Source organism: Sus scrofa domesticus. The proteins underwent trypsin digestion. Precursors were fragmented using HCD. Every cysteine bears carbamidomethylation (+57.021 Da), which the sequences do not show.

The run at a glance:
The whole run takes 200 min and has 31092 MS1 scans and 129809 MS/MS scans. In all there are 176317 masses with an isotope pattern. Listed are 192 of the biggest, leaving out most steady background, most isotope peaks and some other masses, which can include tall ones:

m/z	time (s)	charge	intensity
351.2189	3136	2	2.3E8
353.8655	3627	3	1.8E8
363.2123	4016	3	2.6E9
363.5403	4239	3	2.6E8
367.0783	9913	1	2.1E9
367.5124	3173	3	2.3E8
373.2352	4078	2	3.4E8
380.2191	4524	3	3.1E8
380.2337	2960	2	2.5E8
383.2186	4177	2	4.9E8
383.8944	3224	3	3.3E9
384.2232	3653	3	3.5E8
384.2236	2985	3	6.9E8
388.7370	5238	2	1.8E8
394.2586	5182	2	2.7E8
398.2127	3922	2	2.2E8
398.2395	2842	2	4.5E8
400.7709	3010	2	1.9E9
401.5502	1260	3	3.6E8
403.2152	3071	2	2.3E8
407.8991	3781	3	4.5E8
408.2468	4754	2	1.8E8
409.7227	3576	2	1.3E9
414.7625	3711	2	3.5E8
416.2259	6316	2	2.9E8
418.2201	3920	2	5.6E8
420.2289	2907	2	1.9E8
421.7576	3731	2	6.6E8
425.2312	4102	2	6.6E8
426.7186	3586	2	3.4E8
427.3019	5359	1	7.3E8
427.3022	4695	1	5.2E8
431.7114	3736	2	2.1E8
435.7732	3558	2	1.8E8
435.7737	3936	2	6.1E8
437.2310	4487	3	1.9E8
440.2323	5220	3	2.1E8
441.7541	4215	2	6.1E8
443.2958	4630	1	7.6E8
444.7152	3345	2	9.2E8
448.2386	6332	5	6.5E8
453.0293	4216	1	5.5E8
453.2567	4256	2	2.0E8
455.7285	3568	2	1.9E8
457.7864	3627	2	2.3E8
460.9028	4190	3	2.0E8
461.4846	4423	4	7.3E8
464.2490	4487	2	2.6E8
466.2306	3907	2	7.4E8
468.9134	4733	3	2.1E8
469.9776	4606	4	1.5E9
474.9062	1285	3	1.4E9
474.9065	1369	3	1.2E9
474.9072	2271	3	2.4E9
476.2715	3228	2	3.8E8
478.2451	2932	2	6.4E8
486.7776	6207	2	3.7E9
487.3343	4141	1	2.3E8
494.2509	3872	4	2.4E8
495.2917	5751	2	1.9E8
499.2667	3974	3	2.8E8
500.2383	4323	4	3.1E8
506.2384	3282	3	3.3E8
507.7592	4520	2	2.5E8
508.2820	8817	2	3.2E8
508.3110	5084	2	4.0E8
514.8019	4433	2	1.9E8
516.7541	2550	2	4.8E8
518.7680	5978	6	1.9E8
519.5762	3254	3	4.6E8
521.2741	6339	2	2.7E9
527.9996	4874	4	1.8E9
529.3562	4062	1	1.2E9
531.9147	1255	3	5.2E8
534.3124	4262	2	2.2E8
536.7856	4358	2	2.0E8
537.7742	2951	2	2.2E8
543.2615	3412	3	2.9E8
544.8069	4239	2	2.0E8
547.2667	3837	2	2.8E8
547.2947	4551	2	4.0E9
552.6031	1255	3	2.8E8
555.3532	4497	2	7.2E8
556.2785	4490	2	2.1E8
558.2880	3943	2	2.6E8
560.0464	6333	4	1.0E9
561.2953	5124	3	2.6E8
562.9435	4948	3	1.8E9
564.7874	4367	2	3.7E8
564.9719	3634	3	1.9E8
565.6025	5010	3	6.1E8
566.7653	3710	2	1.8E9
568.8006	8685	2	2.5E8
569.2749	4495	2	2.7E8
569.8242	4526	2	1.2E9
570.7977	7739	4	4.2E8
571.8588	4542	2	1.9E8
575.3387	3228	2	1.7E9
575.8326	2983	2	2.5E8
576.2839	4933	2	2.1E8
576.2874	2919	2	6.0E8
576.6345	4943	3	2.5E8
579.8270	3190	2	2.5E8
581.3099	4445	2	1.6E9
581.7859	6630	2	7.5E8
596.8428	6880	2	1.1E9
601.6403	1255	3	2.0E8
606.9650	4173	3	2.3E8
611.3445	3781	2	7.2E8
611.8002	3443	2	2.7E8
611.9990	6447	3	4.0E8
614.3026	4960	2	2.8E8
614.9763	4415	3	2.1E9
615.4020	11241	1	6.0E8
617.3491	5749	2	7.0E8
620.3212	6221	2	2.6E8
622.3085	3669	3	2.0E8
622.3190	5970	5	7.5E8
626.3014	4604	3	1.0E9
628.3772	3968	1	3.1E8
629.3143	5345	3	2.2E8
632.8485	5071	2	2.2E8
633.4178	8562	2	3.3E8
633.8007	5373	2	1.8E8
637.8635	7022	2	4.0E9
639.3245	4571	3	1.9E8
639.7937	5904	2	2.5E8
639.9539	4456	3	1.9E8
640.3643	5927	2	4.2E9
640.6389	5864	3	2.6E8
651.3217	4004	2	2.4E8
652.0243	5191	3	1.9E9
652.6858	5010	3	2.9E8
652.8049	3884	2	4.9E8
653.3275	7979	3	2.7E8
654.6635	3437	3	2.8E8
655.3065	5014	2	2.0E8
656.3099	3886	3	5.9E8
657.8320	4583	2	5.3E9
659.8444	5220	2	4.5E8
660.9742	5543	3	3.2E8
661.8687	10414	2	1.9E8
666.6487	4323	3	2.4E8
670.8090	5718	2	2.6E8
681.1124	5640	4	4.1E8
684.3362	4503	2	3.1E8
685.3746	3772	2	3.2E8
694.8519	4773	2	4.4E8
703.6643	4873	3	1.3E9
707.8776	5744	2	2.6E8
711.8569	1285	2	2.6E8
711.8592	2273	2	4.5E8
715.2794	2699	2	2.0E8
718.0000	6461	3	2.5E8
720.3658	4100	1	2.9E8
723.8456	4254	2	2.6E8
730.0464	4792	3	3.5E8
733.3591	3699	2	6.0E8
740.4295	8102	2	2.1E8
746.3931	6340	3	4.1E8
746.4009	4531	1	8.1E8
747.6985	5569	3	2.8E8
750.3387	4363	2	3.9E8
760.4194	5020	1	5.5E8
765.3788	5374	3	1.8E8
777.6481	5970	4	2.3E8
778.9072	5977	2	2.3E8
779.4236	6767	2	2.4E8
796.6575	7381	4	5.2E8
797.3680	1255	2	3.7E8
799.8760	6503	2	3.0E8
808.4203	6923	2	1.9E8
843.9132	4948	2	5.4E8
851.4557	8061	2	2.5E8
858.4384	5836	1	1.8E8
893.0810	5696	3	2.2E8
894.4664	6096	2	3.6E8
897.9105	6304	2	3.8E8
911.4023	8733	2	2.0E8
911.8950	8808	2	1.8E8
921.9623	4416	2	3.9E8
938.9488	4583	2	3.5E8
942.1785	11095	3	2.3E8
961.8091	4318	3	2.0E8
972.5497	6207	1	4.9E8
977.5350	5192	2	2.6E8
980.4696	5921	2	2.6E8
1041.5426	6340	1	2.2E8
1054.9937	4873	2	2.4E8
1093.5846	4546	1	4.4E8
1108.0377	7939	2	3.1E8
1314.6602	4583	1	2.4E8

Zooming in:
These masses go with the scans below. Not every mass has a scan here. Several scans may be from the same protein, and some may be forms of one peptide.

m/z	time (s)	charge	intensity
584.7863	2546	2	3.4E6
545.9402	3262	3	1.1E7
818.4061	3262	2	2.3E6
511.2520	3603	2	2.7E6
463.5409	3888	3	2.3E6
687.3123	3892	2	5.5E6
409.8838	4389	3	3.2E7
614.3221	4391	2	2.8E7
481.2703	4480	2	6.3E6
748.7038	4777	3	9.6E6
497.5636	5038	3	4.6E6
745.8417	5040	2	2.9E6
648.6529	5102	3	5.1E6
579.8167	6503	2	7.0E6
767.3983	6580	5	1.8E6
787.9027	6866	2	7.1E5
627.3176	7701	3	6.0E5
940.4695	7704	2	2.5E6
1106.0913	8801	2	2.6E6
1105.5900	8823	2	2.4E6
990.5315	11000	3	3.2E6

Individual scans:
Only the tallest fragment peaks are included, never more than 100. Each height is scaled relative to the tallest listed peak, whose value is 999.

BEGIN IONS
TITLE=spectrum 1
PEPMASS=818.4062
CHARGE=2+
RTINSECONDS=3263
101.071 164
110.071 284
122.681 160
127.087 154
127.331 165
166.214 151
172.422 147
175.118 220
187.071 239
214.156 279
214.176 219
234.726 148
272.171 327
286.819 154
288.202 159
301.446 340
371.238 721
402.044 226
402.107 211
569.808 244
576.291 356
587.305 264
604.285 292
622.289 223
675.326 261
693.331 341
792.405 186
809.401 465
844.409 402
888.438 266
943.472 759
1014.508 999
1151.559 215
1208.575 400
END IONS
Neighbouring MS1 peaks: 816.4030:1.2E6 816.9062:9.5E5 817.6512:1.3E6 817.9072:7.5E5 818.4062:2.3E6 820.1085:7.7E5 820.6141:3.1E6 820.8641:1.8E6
Fragment annotation:
  101.071 immonium Q
  110.071 immonium H
  175.118 y1
  187.071 b2
  272.171 y2
  371.238 y3
  576.291 y10 2+
  587.305 y5
  604.285 b6-H2O
  622.289 b6
  675.326 b7-H2O
  693.331 b7
  792.405 b8
  809.401 prec-H2O 2+
  844.409 y7
  943.472 y8
  1014.508 y9
  1151.559 y10
Peptide matches:
* EGLQGHAVQETDVPR (prob. 0.99)
Protein: Alpha-1-antitrypsin (SERPINA1, P50447)

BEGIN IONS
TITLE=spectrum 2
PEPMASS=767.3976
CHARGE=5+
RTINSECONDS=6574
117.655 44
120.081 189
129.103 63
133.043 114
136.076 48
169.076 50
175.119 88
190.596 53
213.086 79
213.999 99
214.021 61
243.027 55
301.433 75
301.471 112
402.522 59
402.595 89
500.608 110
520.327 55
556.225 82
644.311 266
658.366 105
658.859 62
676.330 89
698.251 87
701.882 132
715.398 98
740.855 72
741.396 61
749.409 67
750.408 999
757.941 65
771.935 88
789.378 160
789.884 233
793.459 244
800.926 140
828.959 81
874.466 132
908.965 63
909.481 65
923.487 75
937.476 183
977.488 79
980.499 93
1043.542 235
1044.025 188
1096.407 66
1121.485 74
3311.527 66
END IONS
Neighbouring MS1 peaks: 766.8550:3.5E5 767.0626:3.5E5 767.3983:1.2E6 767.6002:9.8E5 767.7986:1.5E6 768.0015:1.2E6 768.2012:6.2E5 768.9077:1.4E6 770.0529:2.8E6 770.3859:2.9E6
Fragment annotation:
  120.081 immonium F
  133.043 immonium C(cam)
  175.119 y1
  213.086 int(DP)
  500.608 y14 3+
  658.366 y12 2+
  701.882 y13 2+
  715.398 b13 2+
  741.396 y14-H2O 2+
  750.408 y14 2+
  771.935 b14 2+
  793.459 b7
  800.926 y15 2+
  828.959 b15 2+
  874.466 y16 2+
  908.965 b16 2+
  937.476 b17 2+
  977.488 b18-NH3 2+
  980.499 y18 2+
  1043.542 b19 2+
Peptide matches:
* TPLRPLDPTRPQGINCGPDFTPSFANLGRPALSNR (prob. 0.90)
Protein: Eukaryotic translation initiation factor 4 gamma 1 isoform 6 (A0A480Z822)

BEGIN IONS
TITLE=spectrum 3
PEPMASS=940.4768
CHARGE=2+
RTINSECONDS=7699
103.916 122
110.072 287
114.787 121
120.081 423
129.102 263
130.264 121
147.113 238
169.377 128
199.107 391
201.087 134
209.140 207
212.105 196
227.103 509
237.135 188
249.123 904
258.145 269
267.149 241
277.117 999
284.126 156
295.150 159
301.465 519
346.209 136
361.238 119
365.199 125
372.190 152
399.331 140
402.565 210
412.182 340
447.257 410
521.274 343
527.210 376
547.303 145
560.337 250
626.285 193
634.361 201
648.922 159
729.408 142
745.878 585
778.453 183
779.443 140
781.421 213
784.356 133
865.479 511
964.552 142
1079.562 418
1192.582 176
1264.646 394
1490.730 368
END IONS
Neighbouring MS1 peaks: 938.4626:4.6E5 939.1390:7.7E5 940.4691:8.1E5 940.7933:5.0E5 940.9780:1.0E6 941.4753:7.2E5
Fragment annotation:
  120.081 immonium F
  129.102 y1-H2O
  147.113 y1
  199.107 int(PE-CO)
  227.103 int(PE)
  249.123 a2
  258.145 y2-NH3
  277.117 b2
  284.126 int(PEG)
  346.209 y3
  372.190 b3-H2O
  412.182 int(PEGQ)
  447.257 y4
  527.210 int(PEGQD)
  560.337 y5
  745.878 y14 2+
  778.453 y7
  784.356 b7-NH3
  865.479 y8
  964.552 y9
  1079.562 y10
  1264.646 y12
  1490.730 y14
Peptide matches:
* EFLPEGQDVSAFITAQK (prob. 0.99)
Protein: Eukaryotic translation initiation factor 4 gamma 1 isoform 6 (A0A480Z822)

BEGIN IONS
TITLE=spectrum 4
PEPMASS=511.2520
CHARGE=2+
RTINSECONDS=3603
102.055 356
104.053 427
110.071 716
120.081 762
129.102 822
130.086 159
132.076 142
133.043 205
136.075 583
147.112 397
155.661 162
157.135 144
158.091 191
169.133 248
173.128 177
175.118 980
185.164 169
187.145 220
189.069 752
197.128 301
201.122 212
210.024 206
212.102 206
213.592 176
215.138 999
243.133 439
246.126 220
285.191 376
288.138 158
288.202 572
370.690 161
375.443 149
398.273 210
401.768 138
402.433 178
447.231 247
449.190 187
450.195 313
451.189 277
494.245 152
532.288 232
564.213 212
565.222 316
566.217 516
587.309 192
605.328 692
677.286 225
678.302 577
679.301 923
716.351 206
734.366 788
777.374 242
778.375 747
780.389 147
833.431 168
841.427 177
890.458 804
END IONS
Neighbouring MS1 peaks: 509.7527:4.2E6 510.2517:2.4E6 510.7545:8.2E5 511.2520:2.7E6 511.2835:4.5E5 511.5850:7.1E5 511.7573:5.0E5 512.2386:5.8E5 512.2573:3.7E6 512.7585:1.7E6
Fragment annotation:
  102.055 immonium E
  104.053 immonium M
  158.091 y1-NH3
  175.118 y1
  189.069 b2
  288.138 b3
  587.309 y5-H2O
  605.328 y5
  716.351 y6-H2O
  734.366 y6
  833.431 y7
  890.458 y8
Peptide matches:
* MGVESTLER (prob. 0.99)
Protein: a variant or close relative of Eukaryotic translation initiation factor 4 gamma 1 isoform 6 (A0A480Z822)

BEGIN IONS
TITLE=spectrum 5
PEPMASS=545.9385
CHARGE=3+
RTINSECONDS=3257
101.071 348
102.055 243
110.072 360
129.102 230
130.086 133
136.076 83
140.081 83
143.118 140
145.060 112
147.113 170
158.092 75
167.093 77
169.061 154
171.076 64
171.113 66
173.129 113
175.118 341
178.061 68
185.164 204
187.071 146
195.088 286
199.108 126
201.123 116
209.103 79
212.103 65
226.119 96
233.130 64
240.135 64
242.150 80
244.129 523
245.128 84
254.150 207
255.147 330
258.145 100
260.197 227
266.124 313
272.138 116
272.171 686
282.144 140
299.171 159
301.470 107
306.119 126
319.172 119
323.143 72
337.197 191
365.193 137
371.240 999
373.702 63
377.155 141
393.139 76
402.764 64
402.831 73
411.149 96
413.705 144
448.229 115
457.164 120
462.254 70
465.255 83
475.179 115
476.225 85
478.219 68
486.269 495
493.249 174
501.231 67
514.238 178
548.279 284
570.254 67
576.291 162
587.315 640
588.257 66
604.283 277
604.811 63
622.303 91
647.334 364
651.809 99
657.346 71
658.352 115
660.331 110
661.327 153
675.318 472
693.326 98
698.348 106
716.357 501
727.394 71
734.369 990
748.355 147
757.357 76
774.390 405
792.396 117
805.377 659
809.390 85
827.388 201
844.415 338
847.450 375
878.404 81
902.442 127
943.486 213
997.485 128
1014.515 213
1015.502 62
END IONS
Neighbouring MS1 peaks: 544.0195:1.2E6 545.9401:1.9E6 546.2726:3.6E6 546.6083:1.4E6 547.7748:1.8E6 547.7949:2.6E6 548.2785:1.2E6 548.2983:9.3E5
Same neutral mass as scan 1, in a different charge state and at about the same time. The peaks in common include scan 1's y1, y2, y3, y5, y7, y8, y9 and y10 2+.
Fragment annotation:
  101.071 immonium Q
  102.055 a1
  110.072 immonium H
  143.118 int(GL-CO)
  158.092 y1-NH3
  167.093 int(GH-CO)
  169.061 b2-H2O
  171.113 int(GL)
  175.118 y1
  187.071 b2
  195.088 int(GH)
  209.103 int(HA)
  242.150 int(LQ)
  255.147 y2-NH3
  266.124 int(GHA)
  272.171 y2
  282.144 b3-H2O
  299.171 int(GLQ)
  323.143 int(QGH)
  365.193 int(GHAV)
  371.240 y3
  413.705 y7-H2O 2+
  486.269 y4
  576.291 y10 2+
  587.315 y5
  604.283 b6-H2O
  604.811 y11 2+
  622.303 b6
  660.331 y12-NH3 2+
  675.318 b7-H2O
  693.326 b7
  698.348 y6-H2O
  716.357 y6
  774.390 b8-H2O
  792.396 b8
  827.388 y7-NH3
  844.415 y7
  902.442 b9-H2O
  943.486 y8
  997.485 y9-NH3
  1014.515 y9
Peptide matches:
* EGLQGHAVQETDVPR (prob. 0.99)
Protein: Alpha-1-antitrypsin (SERPINA1, P50447)

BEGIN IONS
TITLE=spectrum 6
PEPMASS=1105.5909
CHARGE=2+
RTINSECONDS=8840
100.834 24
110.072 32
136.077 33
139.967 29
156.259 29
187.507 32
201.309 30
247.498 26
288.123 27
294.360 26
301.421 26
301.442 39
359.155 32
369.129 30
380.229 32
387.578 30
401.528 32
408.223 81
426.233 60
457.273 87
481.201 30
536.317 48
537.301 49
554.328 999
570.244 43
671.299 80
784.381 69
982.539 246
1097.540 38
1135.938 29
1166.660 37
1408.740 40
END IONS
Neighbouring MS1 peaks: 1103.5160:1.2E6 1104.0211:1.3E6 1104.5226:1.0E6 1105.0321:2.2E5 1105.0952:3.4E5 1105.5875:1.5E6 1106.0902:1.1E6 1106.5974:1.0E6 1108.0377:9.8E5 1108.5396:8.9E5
Fragment annotation:
  288.123 b3
  359.155 b4
  408.223 int(PPNV)
  457.273 y4
  537.301 y5-NH3
  554.328 y5
  570.244 b7-H2O
  671.299 b8-H2O
  784.381 b9-H2O
  982.539 y9
  1097.540 b12-H2O
  1166.660 y11
Peptide matches:
* GTEATGATILEAIPMSIPPNVK (prob. 0.90)
Protein: Alpha-1-antitrypsin (SERPINA1, P50447)

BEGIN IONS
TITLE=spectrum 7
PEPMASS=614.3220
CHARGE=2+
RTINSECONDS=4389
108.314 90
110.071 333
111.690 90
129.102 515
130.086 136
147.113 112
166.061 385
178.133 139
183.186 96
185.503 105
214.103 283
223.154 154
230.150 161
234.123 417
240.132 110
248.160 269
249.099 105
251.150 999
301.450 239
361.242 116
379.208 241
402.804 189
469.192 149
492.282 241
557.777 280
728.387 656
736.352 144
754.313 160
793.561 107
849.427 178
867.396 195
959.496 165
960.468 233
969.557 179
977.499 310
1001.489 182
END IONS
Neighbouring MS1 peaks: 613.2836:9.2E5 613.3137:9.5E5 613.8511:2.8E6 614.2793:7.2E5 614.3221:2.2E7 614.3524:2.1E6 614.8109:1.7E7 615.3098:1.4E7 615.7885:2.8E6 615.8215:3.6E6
Fragment annotation:
  110.071 immonium H
  129.102 y1-H2O
  130.086 y1-NH3
  147.113 y1
  223.154 a2
  230.150 y2-H2O
  248.160 y2
  251.150 b2
  361.242 y3
  379.208 b3
  492.282 y4
  557.777 y9 2+
  736.352 b6
  849.427 y7
  867.396 b7
  959.496 y8-H2O
  960.468 y8-NH3
  977.499 y8
Peptide matches:
* LHQLEDMLTK (prob. 0.99)
Protein: Alpha-1-antitrypsin (SERPINA1, P50447)

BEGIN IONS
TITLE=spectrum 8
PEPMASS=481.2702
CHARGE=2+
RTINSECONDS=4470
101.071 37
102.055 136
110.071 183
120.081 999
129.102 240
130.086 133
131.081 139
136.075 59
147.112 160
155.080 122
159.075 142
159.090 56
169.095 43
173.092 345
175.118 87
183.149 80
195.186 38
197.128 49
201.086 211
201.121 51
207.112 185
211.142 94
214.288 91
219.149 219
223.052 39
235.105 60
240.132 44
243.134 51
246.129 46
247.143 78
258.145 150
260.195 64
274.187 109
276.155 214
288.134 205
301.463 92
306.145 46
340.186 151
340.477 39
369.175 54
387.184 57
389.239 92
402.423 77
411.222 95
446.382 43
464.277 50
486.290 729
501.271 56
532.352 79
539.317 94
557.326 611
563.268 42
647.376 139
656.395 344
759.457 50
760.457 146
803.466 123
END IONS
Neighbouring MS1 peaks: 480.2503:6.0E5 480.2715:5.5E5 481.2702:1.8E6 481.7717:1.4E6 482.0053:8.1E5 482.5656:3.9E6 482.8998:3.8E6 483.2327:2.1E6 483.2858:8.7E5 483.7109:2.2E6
Fragment annotation:
  102.055 immonium E
  120.081 immonium F
  129.102 y1-H2O
  130.086 y1-NH3
  131.081 a2
  147.112 y1
  159.075 b2
  169.095 int(AP)
  183.149 int(PL-CO)
  207.112 int(SF-CO)
  211.142 int(PL)
  219.149 int(FV-CO)
  235.105 int(SF)
  243.134 int(LE)
  247.143 int(FV)
  258.145 y2-H2O
  276.155 y2
  288.134 b3-H2O
  306.145 b3
  340.186 int(PLE)
  389.239 y3
  411.222 int(APLE)
  486.290 y4
  539.317 y5-H2O
  557.326 y5
  656.395 y6
  803.466 y7
Peptide matches:
* ASFVAPLEK (prob. 0.99)
Protein: Serpin family F member 1 (A0A8D1K1R0)

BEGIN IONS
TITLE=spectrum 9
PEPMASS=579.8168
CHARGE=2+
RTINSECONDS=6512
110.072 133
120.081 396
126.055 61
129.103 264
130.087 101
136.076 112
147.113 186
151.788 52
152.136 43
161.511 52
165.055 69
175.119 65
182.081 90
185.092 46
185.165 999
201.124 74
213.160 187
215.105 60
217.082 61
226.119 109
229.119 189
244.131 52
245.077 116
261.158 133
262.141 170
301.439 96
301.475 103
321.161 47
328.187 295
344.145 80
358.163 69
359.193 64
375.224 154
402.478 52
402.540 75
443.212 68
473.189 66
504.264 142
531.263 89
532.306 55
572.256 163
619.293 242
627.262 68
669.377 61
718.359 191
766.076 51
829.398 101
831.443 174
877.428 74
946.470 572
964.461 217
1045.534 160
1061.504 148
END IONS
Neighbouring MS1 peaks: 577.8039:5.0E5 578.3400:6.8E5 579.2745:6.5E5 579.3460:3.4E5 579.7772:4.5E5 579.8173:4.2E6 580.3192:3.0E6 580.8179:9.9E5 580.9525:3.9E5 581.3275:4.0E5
Fragment annotation:
  129.103 y1-H2O
  130.087 y1-NH3
  147.113 y1
  185.165 a2
  201.124 int(DL-CO)
  213.160 b2
  215.105 int(VD)
  217.082 int(DE-CO)
  229.119 int(DL)
  244.131 y2-H2O
  245.077 int(DE)
  262.141 y2
  328.187 b3
  344.145 int(VDE)
  358.163 int(DEL)
  375.224 y3
  443.212 int(DLVD)
  473.189 int(DELD)
  504.264 y4
  619.293 y5
  718.359 y6
  831.443 y7
  946.470 y8
  1045.534 y9
Peptide matches:
* IVDLVDELDK (prob. 0.99)
Protein: Alpha-1-antitrypsin (SERPINA1, P50447)

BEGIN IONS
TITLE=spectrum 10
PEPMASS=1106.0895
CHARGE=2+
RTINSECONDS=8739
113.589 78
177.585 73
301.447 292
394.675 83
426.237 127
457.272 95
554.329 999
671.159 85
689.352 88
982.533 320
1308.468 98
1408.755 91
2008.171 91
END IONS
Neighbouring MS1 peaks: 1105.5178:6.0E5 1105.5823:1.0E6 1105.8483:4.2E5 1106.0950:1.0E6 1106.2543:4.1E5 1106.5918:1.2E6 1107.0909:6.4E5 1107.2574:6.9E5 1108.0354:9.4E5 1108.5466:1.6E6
Fragment annotation:
  457.272 y4
  554.329 y5
  982.533 y9
Peptide matches:
* GTEATGATILEAIPMSIPPNVK with an M+1 precursor (prob. 0.60)
Protein: Alpha-1-antitrypsin (SERPINA1, P50447), if the peptide is right

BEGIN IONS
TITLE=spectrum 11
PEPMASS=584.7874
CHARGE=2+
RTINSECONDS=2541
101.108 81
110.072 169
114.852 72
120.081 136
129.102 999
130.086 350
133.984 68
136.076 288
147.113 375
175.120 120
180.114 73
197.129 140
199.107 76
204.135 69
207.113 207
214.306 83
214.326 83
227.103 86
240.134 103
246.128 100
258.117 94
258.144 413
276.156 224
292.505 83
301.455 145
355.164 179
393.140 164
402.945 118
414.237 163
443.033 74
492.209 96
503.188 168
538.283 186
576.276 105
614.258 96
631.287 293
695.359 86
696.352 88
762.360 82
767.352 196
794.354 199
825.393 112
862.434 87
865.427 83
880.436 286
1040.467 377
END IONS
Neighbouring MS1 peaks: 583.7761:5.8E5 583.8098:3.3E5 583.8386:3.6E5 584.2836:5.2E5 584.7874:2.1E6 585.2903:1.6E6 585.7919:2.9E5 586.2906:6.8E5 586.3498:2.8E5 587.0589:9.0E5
Fragment annotation:
  101.108 a1
  129.102 y1-H2O
  130.086 y1-NH3
  136.076 immonium Y
  147.113 y1
  258.144 y2-H2O
  276.156 y2
  393.140 int(NDY)
  492.209 int(NDYV)
  503.188 int(CIND)
  538.283 y4
  576.276 prec-NH3 2+
  614.258 b5-NH3
  631.287 b5
  767.352 y6
  794.354 b6
  862.434 y7-H2O
  880.436 y7
  1040.467 y8
Peptide matches:
* KCINDYVEK (prob. 0.99)
Protein: Alpha-1-antitrypsin (SERPINA1, P50447)

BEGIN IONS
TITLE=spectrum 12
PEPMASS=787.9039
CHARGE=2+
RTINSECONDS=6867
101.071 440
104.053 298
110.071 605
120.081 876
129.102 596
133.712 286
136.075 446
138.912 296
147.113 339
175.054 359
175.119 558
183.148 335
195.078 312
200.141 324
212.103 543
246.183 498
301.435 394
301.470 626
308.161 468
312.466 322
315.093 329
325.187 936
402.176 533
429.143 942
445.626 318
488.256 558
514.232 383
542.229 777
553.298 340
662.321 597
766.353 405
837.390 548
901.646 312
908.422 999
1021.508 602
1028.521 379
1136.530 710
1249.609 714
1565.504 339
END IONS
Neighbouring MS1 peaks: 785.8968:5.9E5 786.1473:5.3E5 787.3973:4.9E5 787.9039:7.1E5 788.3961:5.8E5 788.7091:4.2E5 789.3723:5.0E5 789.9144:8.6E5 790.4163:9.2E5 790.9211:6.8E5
Fragment annotation:
  101.071 immonium Q
  136.075 immonium Y
  175.119 y1
  195.078 b2-NH3
  212.103 b2
  308.161 b3-NH3
  325.187 b3
  488.256 y4
  553.298 b5
  766.353 y6
  837.390 y7
  908.422 y8
  1021.508 y9
  1136.530 y10
  1249.609 y11
Peptide matches:
* NPLLDLAAYDQQGR with an M+1 precursor (prob. 0.99)
Protein: Nucleoporin 210 (NUP210, F1SPG4)

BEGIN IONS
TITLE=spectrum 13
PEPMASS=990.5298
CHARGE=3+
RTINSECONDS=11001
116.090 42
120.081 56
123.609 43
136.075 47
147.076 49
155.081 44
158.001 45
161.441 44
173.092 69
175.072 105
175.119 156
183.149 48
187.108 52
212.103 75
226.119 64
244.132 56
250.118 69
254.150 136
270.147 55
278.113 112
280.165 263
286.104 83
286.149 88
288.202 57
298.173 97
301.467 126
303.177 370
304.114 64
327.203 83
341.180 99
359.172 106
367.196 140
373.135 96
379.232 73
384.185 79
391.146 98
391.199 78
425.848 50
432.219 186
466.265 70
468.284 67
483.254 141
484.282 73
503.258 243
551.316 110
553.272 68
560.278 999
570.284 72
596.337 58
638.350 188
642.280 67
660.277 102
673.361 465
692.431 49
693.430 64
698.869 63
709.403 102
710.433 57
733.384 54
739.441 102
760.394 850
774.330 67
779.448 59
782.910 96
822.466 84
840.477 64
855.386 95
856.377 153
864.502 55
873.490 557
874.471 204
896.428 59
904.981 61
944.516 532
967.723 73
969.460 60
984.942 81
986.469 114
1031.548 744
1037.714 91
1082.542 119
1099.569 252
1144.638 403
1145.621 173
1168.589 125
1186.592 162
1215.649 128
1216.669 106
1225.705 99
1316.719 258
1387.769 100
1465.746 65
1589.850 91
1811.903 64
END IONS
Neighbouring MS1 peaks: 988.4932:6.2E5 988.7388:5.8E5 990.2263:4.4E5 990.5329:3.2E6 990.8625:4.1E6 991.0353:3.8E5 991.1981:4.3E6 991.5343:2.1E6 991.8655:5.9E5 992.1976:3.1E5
Fragment annotation:
  147.076 a2
  155.081 int(TA-H2O)
  173.092 int(TA)
  175.072 b2
  175.119 y1
  187.108 int(SV)
  270.147 int(PTA)
  286.104 b3-H2O
  286.149 y2-NH3
  303.177 y2
  304.114 b3
  327.203 int(NVL)
  373.135 b4-H2O
  384.185 int(PTAN)
  391.146 b4
  432.219 y3
  468.284 int(PLSVA)
  483.254 int(PTANV)
  503.258 y4
  560.278 y5
  596.337 int(PTANVL)
  642.280 b7-H2O
  660.277 b7
  673.361 y6
  760.394 y7
  774.330 b8
  855.386 b9-H2O
  856.377 b9-NH3
  944.516 y9
  969.460 b10-NH3
  986.469 b10
  1031.548 y10
  1082.542 b11-NH3
  1099.569 b11
  1144.638 y11
  1168.589 b12-H2O
  1186.592 b12
  1316.719 y13
  1387.769 y14
  1465.746 b15-H2O
Peptide matches:
* SSESPTANVLLSPLSVATALSALSLGAEQR (prob. 0.99)
Protein: Serpin family F member 1 (A0A8D1K1R0)

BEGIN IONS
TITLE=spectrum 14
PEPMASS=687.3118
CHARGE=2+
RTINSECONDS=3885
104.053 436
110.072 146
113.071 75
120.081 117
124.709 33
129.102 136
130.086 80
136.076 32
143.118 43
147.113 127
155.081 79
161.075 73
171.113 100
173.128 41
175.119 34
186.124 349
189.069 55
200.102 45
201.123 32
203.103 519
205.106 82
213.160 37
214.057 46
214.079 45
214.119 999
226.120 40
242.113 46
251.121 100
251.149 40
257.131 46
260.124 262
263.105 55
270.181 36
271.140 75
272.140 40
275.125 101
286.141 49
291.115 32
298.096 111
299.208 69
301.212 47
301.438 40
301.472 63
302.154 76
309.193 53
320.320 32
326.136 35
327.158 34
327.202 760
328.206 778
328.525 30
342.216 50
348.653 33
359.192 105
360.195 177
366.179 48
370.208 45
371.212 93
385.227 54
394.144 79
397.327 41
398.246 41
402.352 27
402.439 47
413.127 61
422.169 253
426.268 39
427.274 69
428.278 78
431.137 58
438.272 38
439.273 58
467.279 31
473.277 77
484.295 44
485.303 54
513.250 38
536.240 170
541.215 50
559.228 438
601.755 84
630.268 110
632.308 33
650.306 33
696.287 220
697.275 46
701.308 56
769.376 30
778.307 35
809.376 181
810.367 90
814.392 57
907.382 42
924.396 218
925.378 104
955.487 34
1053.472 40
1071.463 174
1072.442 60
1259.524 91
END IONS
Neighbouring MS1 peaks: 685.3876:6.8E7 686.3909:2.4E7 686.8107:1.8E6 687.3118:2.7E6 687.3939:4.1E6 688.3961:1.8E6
Fragment annotation:
  104.053 immonium M
  110.072 immonium H
  120.081 immonium F
  129.102 y1-H2O
  130.086 y1-NH3
  143.118 a2
  147.113 y1
  171.113 b2
  302.154 b3
  348.653 y5 2+
  366.179 int(DLH)
  394.144 int(MFD)
  413.127 int(HCD)
  422.169 y3
  536.240 y8 2+
  541.215 y4-H2O
  559.228 y4
  601.755 y9 2+
  630.268 y10 2+
  696.287 y5
  809.376 y6
  814.392 b7
  907.382 y7-NH3
  924.396 y7
  1053.472 y8-H2O
  1071.463 y8
  1259.524 y10
Peptide matches:
* LGMFDLHHCDK with an M+1 precursor (prob. 0.99)
Protein: Alpha-1-antitrypsin (SERPINA1, P50447)

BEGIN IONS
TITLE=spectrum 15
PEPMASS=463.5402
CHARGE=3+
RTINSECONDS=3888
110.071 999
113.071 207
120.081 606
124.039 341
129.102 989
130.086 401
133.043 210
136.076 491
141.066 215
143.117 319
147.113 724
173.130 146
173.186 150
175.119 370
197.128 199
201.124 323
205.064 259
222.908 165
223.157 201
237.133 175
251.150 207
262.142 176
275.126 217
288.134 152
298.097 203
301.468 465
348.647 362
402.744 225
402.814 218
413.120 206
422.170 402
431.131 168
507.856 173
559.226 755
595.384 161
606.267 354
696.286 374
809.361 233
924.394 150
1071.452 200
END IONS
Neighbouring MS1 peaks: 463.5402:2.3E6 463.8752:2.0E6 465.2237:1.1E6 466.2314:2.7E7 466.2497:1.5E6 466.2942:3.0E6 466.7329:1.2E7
Fragment annotation:
  110.071 immonium H
  120.081 immonium F
  129.102 y1-H2O
  130.086 y1-NH3
  133.043 immonium C(cam)
  143.117 a2
  147.113 y1
  205.064 int(GM[Oxidation])
  223.157 int(LH-CO)
  251.150 int(LH)
  262.142 y2
  275.126 int(HH)
  298.097 int(HC)
  348.647 y5 2+
  413.120 int(HCD)
  422.170 y3
  559.226 y4
  696.286 y5
  809.361 y6
  924.394 y7
  1071.452 y8
Peptide matches:
* LGM[Oxidation]FDLHHCDK (prob. 0.99)
Protein: Alpha-1-antitrypsin (SERPINA1, P50447)

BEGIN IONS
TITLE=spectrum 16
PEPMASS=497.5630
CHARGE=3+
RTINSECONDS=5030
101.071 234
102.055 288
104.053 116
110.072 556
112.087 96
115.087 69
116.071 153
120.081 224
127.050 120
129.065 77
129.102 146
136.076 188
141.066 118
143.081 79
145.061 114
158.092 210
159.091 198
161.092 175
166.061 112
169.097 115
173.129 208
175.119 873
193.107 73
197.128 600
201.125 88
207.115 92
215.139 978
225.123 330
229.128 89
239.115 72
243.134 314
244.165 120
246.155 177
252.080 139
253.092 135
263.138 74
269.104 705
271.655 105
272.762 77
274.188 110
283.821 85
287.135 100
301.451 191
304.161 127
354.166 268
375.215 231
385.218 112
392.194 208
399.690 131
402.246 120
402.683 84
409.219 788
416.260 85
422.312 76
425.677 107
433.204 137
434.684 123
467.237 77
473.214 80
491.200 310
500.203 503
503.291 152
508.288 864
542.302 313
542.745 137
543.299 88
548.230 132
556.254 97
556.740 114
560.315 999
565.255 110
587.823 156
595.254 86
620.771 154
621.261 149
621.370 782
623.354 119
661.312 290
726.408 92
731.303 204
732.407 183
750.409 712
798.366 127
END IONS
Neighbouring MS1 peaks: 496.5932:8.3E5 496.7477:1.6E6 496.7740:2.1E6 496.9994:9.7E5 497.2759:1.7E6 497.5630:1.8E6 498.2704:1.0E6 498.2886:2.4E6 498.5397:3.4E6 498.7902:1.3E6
Fragment annotation:
  102.055 immonium E
  110.072 immonium H
  112.087 immonium R-NH3
  120.081 immonium F
  158.092 y1-NH3
  161.092 a2
  175.119 y1
  287.135 y2-NH3
  304.161 y2
  399.690 y6 2+
  433.204 y3
  548.230 y4
  595.254 y9 2+
  661.312 y5
  798.366 y6
Peptide matches:
* TSLEDFHLDEER (prob. 0.98)
Protein: Serpin family F member 1 (A0A8D1K1R0)
Likely co-fragmented peptide: ELELVYAR (2+, m/z 496.77): b2 243.134, y2 246.155, y3 409.219, y4 508.288, y5 621.370, y6 750.409

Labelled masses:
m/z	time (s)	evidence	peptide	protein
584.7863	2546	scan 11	KCINDYVEK	SERPINA1
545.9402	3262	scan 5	EGLQGHAVQETDVPR	SERPINA1
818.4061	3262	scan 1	EGLQGHAVQETDVPR	SERPINA1
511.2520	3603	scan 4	MGVESTLER	a variant or close relative of Eukaryotic translation initiation factor 4 gamma 1 isoform 6 (A0A480Z822)
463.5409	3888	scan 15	LGM[Oxidation]FDLHHCDK	SERPINA1
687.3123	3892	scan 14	LGMFDLHHCDK with an M+1 precursor	SERPINA1
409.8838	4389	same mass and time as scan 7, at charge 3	LHQLEDMLTK	SERPINA1
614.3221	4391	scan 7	LHQLEDMLTK	SERPINA1
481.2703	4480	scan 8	ASFVAPLEK	Serpin family F member 1 (A0A8D1K1R0)
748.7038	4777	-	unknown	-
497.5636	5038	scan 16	TSLEDFHLDEER	Serpin family F member 1 (A0A8D1K1R0)
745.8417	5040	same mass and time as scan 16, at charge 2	TSLEDFHLDEER	Serpin family F member 1 (A0A8D1K1R0)
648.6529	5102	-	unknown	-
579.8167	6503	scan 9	IVDLVDELDK	SERPINA1
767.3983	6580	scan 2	TPLRPLDPTRPQGINCGPDFTPSFANLGRPALSNR	Eukaryotic translation initiation factor 4 gamma 1 isoform 6 (A0A480Z822)
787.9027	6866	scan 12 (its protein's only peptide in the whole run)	NPLLDLAAYDQQGR with an M+1 precursor	NUP210 (rests on one peptide)
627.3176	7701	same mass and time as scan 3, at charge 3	EFLPEGQDVSAFITAQK	Eukaryotic translation initiation factor 4 gamma 1 isoform 6 (A0A480Z822)
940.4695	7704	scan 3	EFLPEGQDVSAFITAQK	Eukaryotic translation initiation factor 4 gamma 1 isoform 6 (A0A480Z822)
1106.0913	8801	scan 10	GTEATGATILEAIPMSIPPNVK with an M+1 precursor (uncertain)	SERPINA1, if the peptide is right
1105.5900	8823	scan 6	GTEATGATILEAIPMSIPPNVK	SERPINA1
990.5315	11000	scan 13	SSESPTANVLLSPLSVATALSALSLGAEQR	Serpin family F member 1 (A0A8D1K1R0)

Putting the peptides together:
- Scans 1, 5, 6, 7, 9, 11, 14 and 15: 6 peptides of Alpha-1-antitrypsin (SERPINA1, P50447). These scans cover residues 25-39, 182-190, 196-205, 251-261, 287-296 and 371-392 of its 421 residues. Scan 10 may belong here too.
- Scans 2, 3 and 4: 3 peptides of Eukaryotic translation initiation factor 4 gamma 1 isoform 6 (A0A480Z822) or of its close relatives.
- Scans 8, 13 and 16: 3 peptides of Serpin family F member 1 (A0A8D1K1R0). These scans cover residues 100-129, 182-190 and 256-267 of its 445 residues.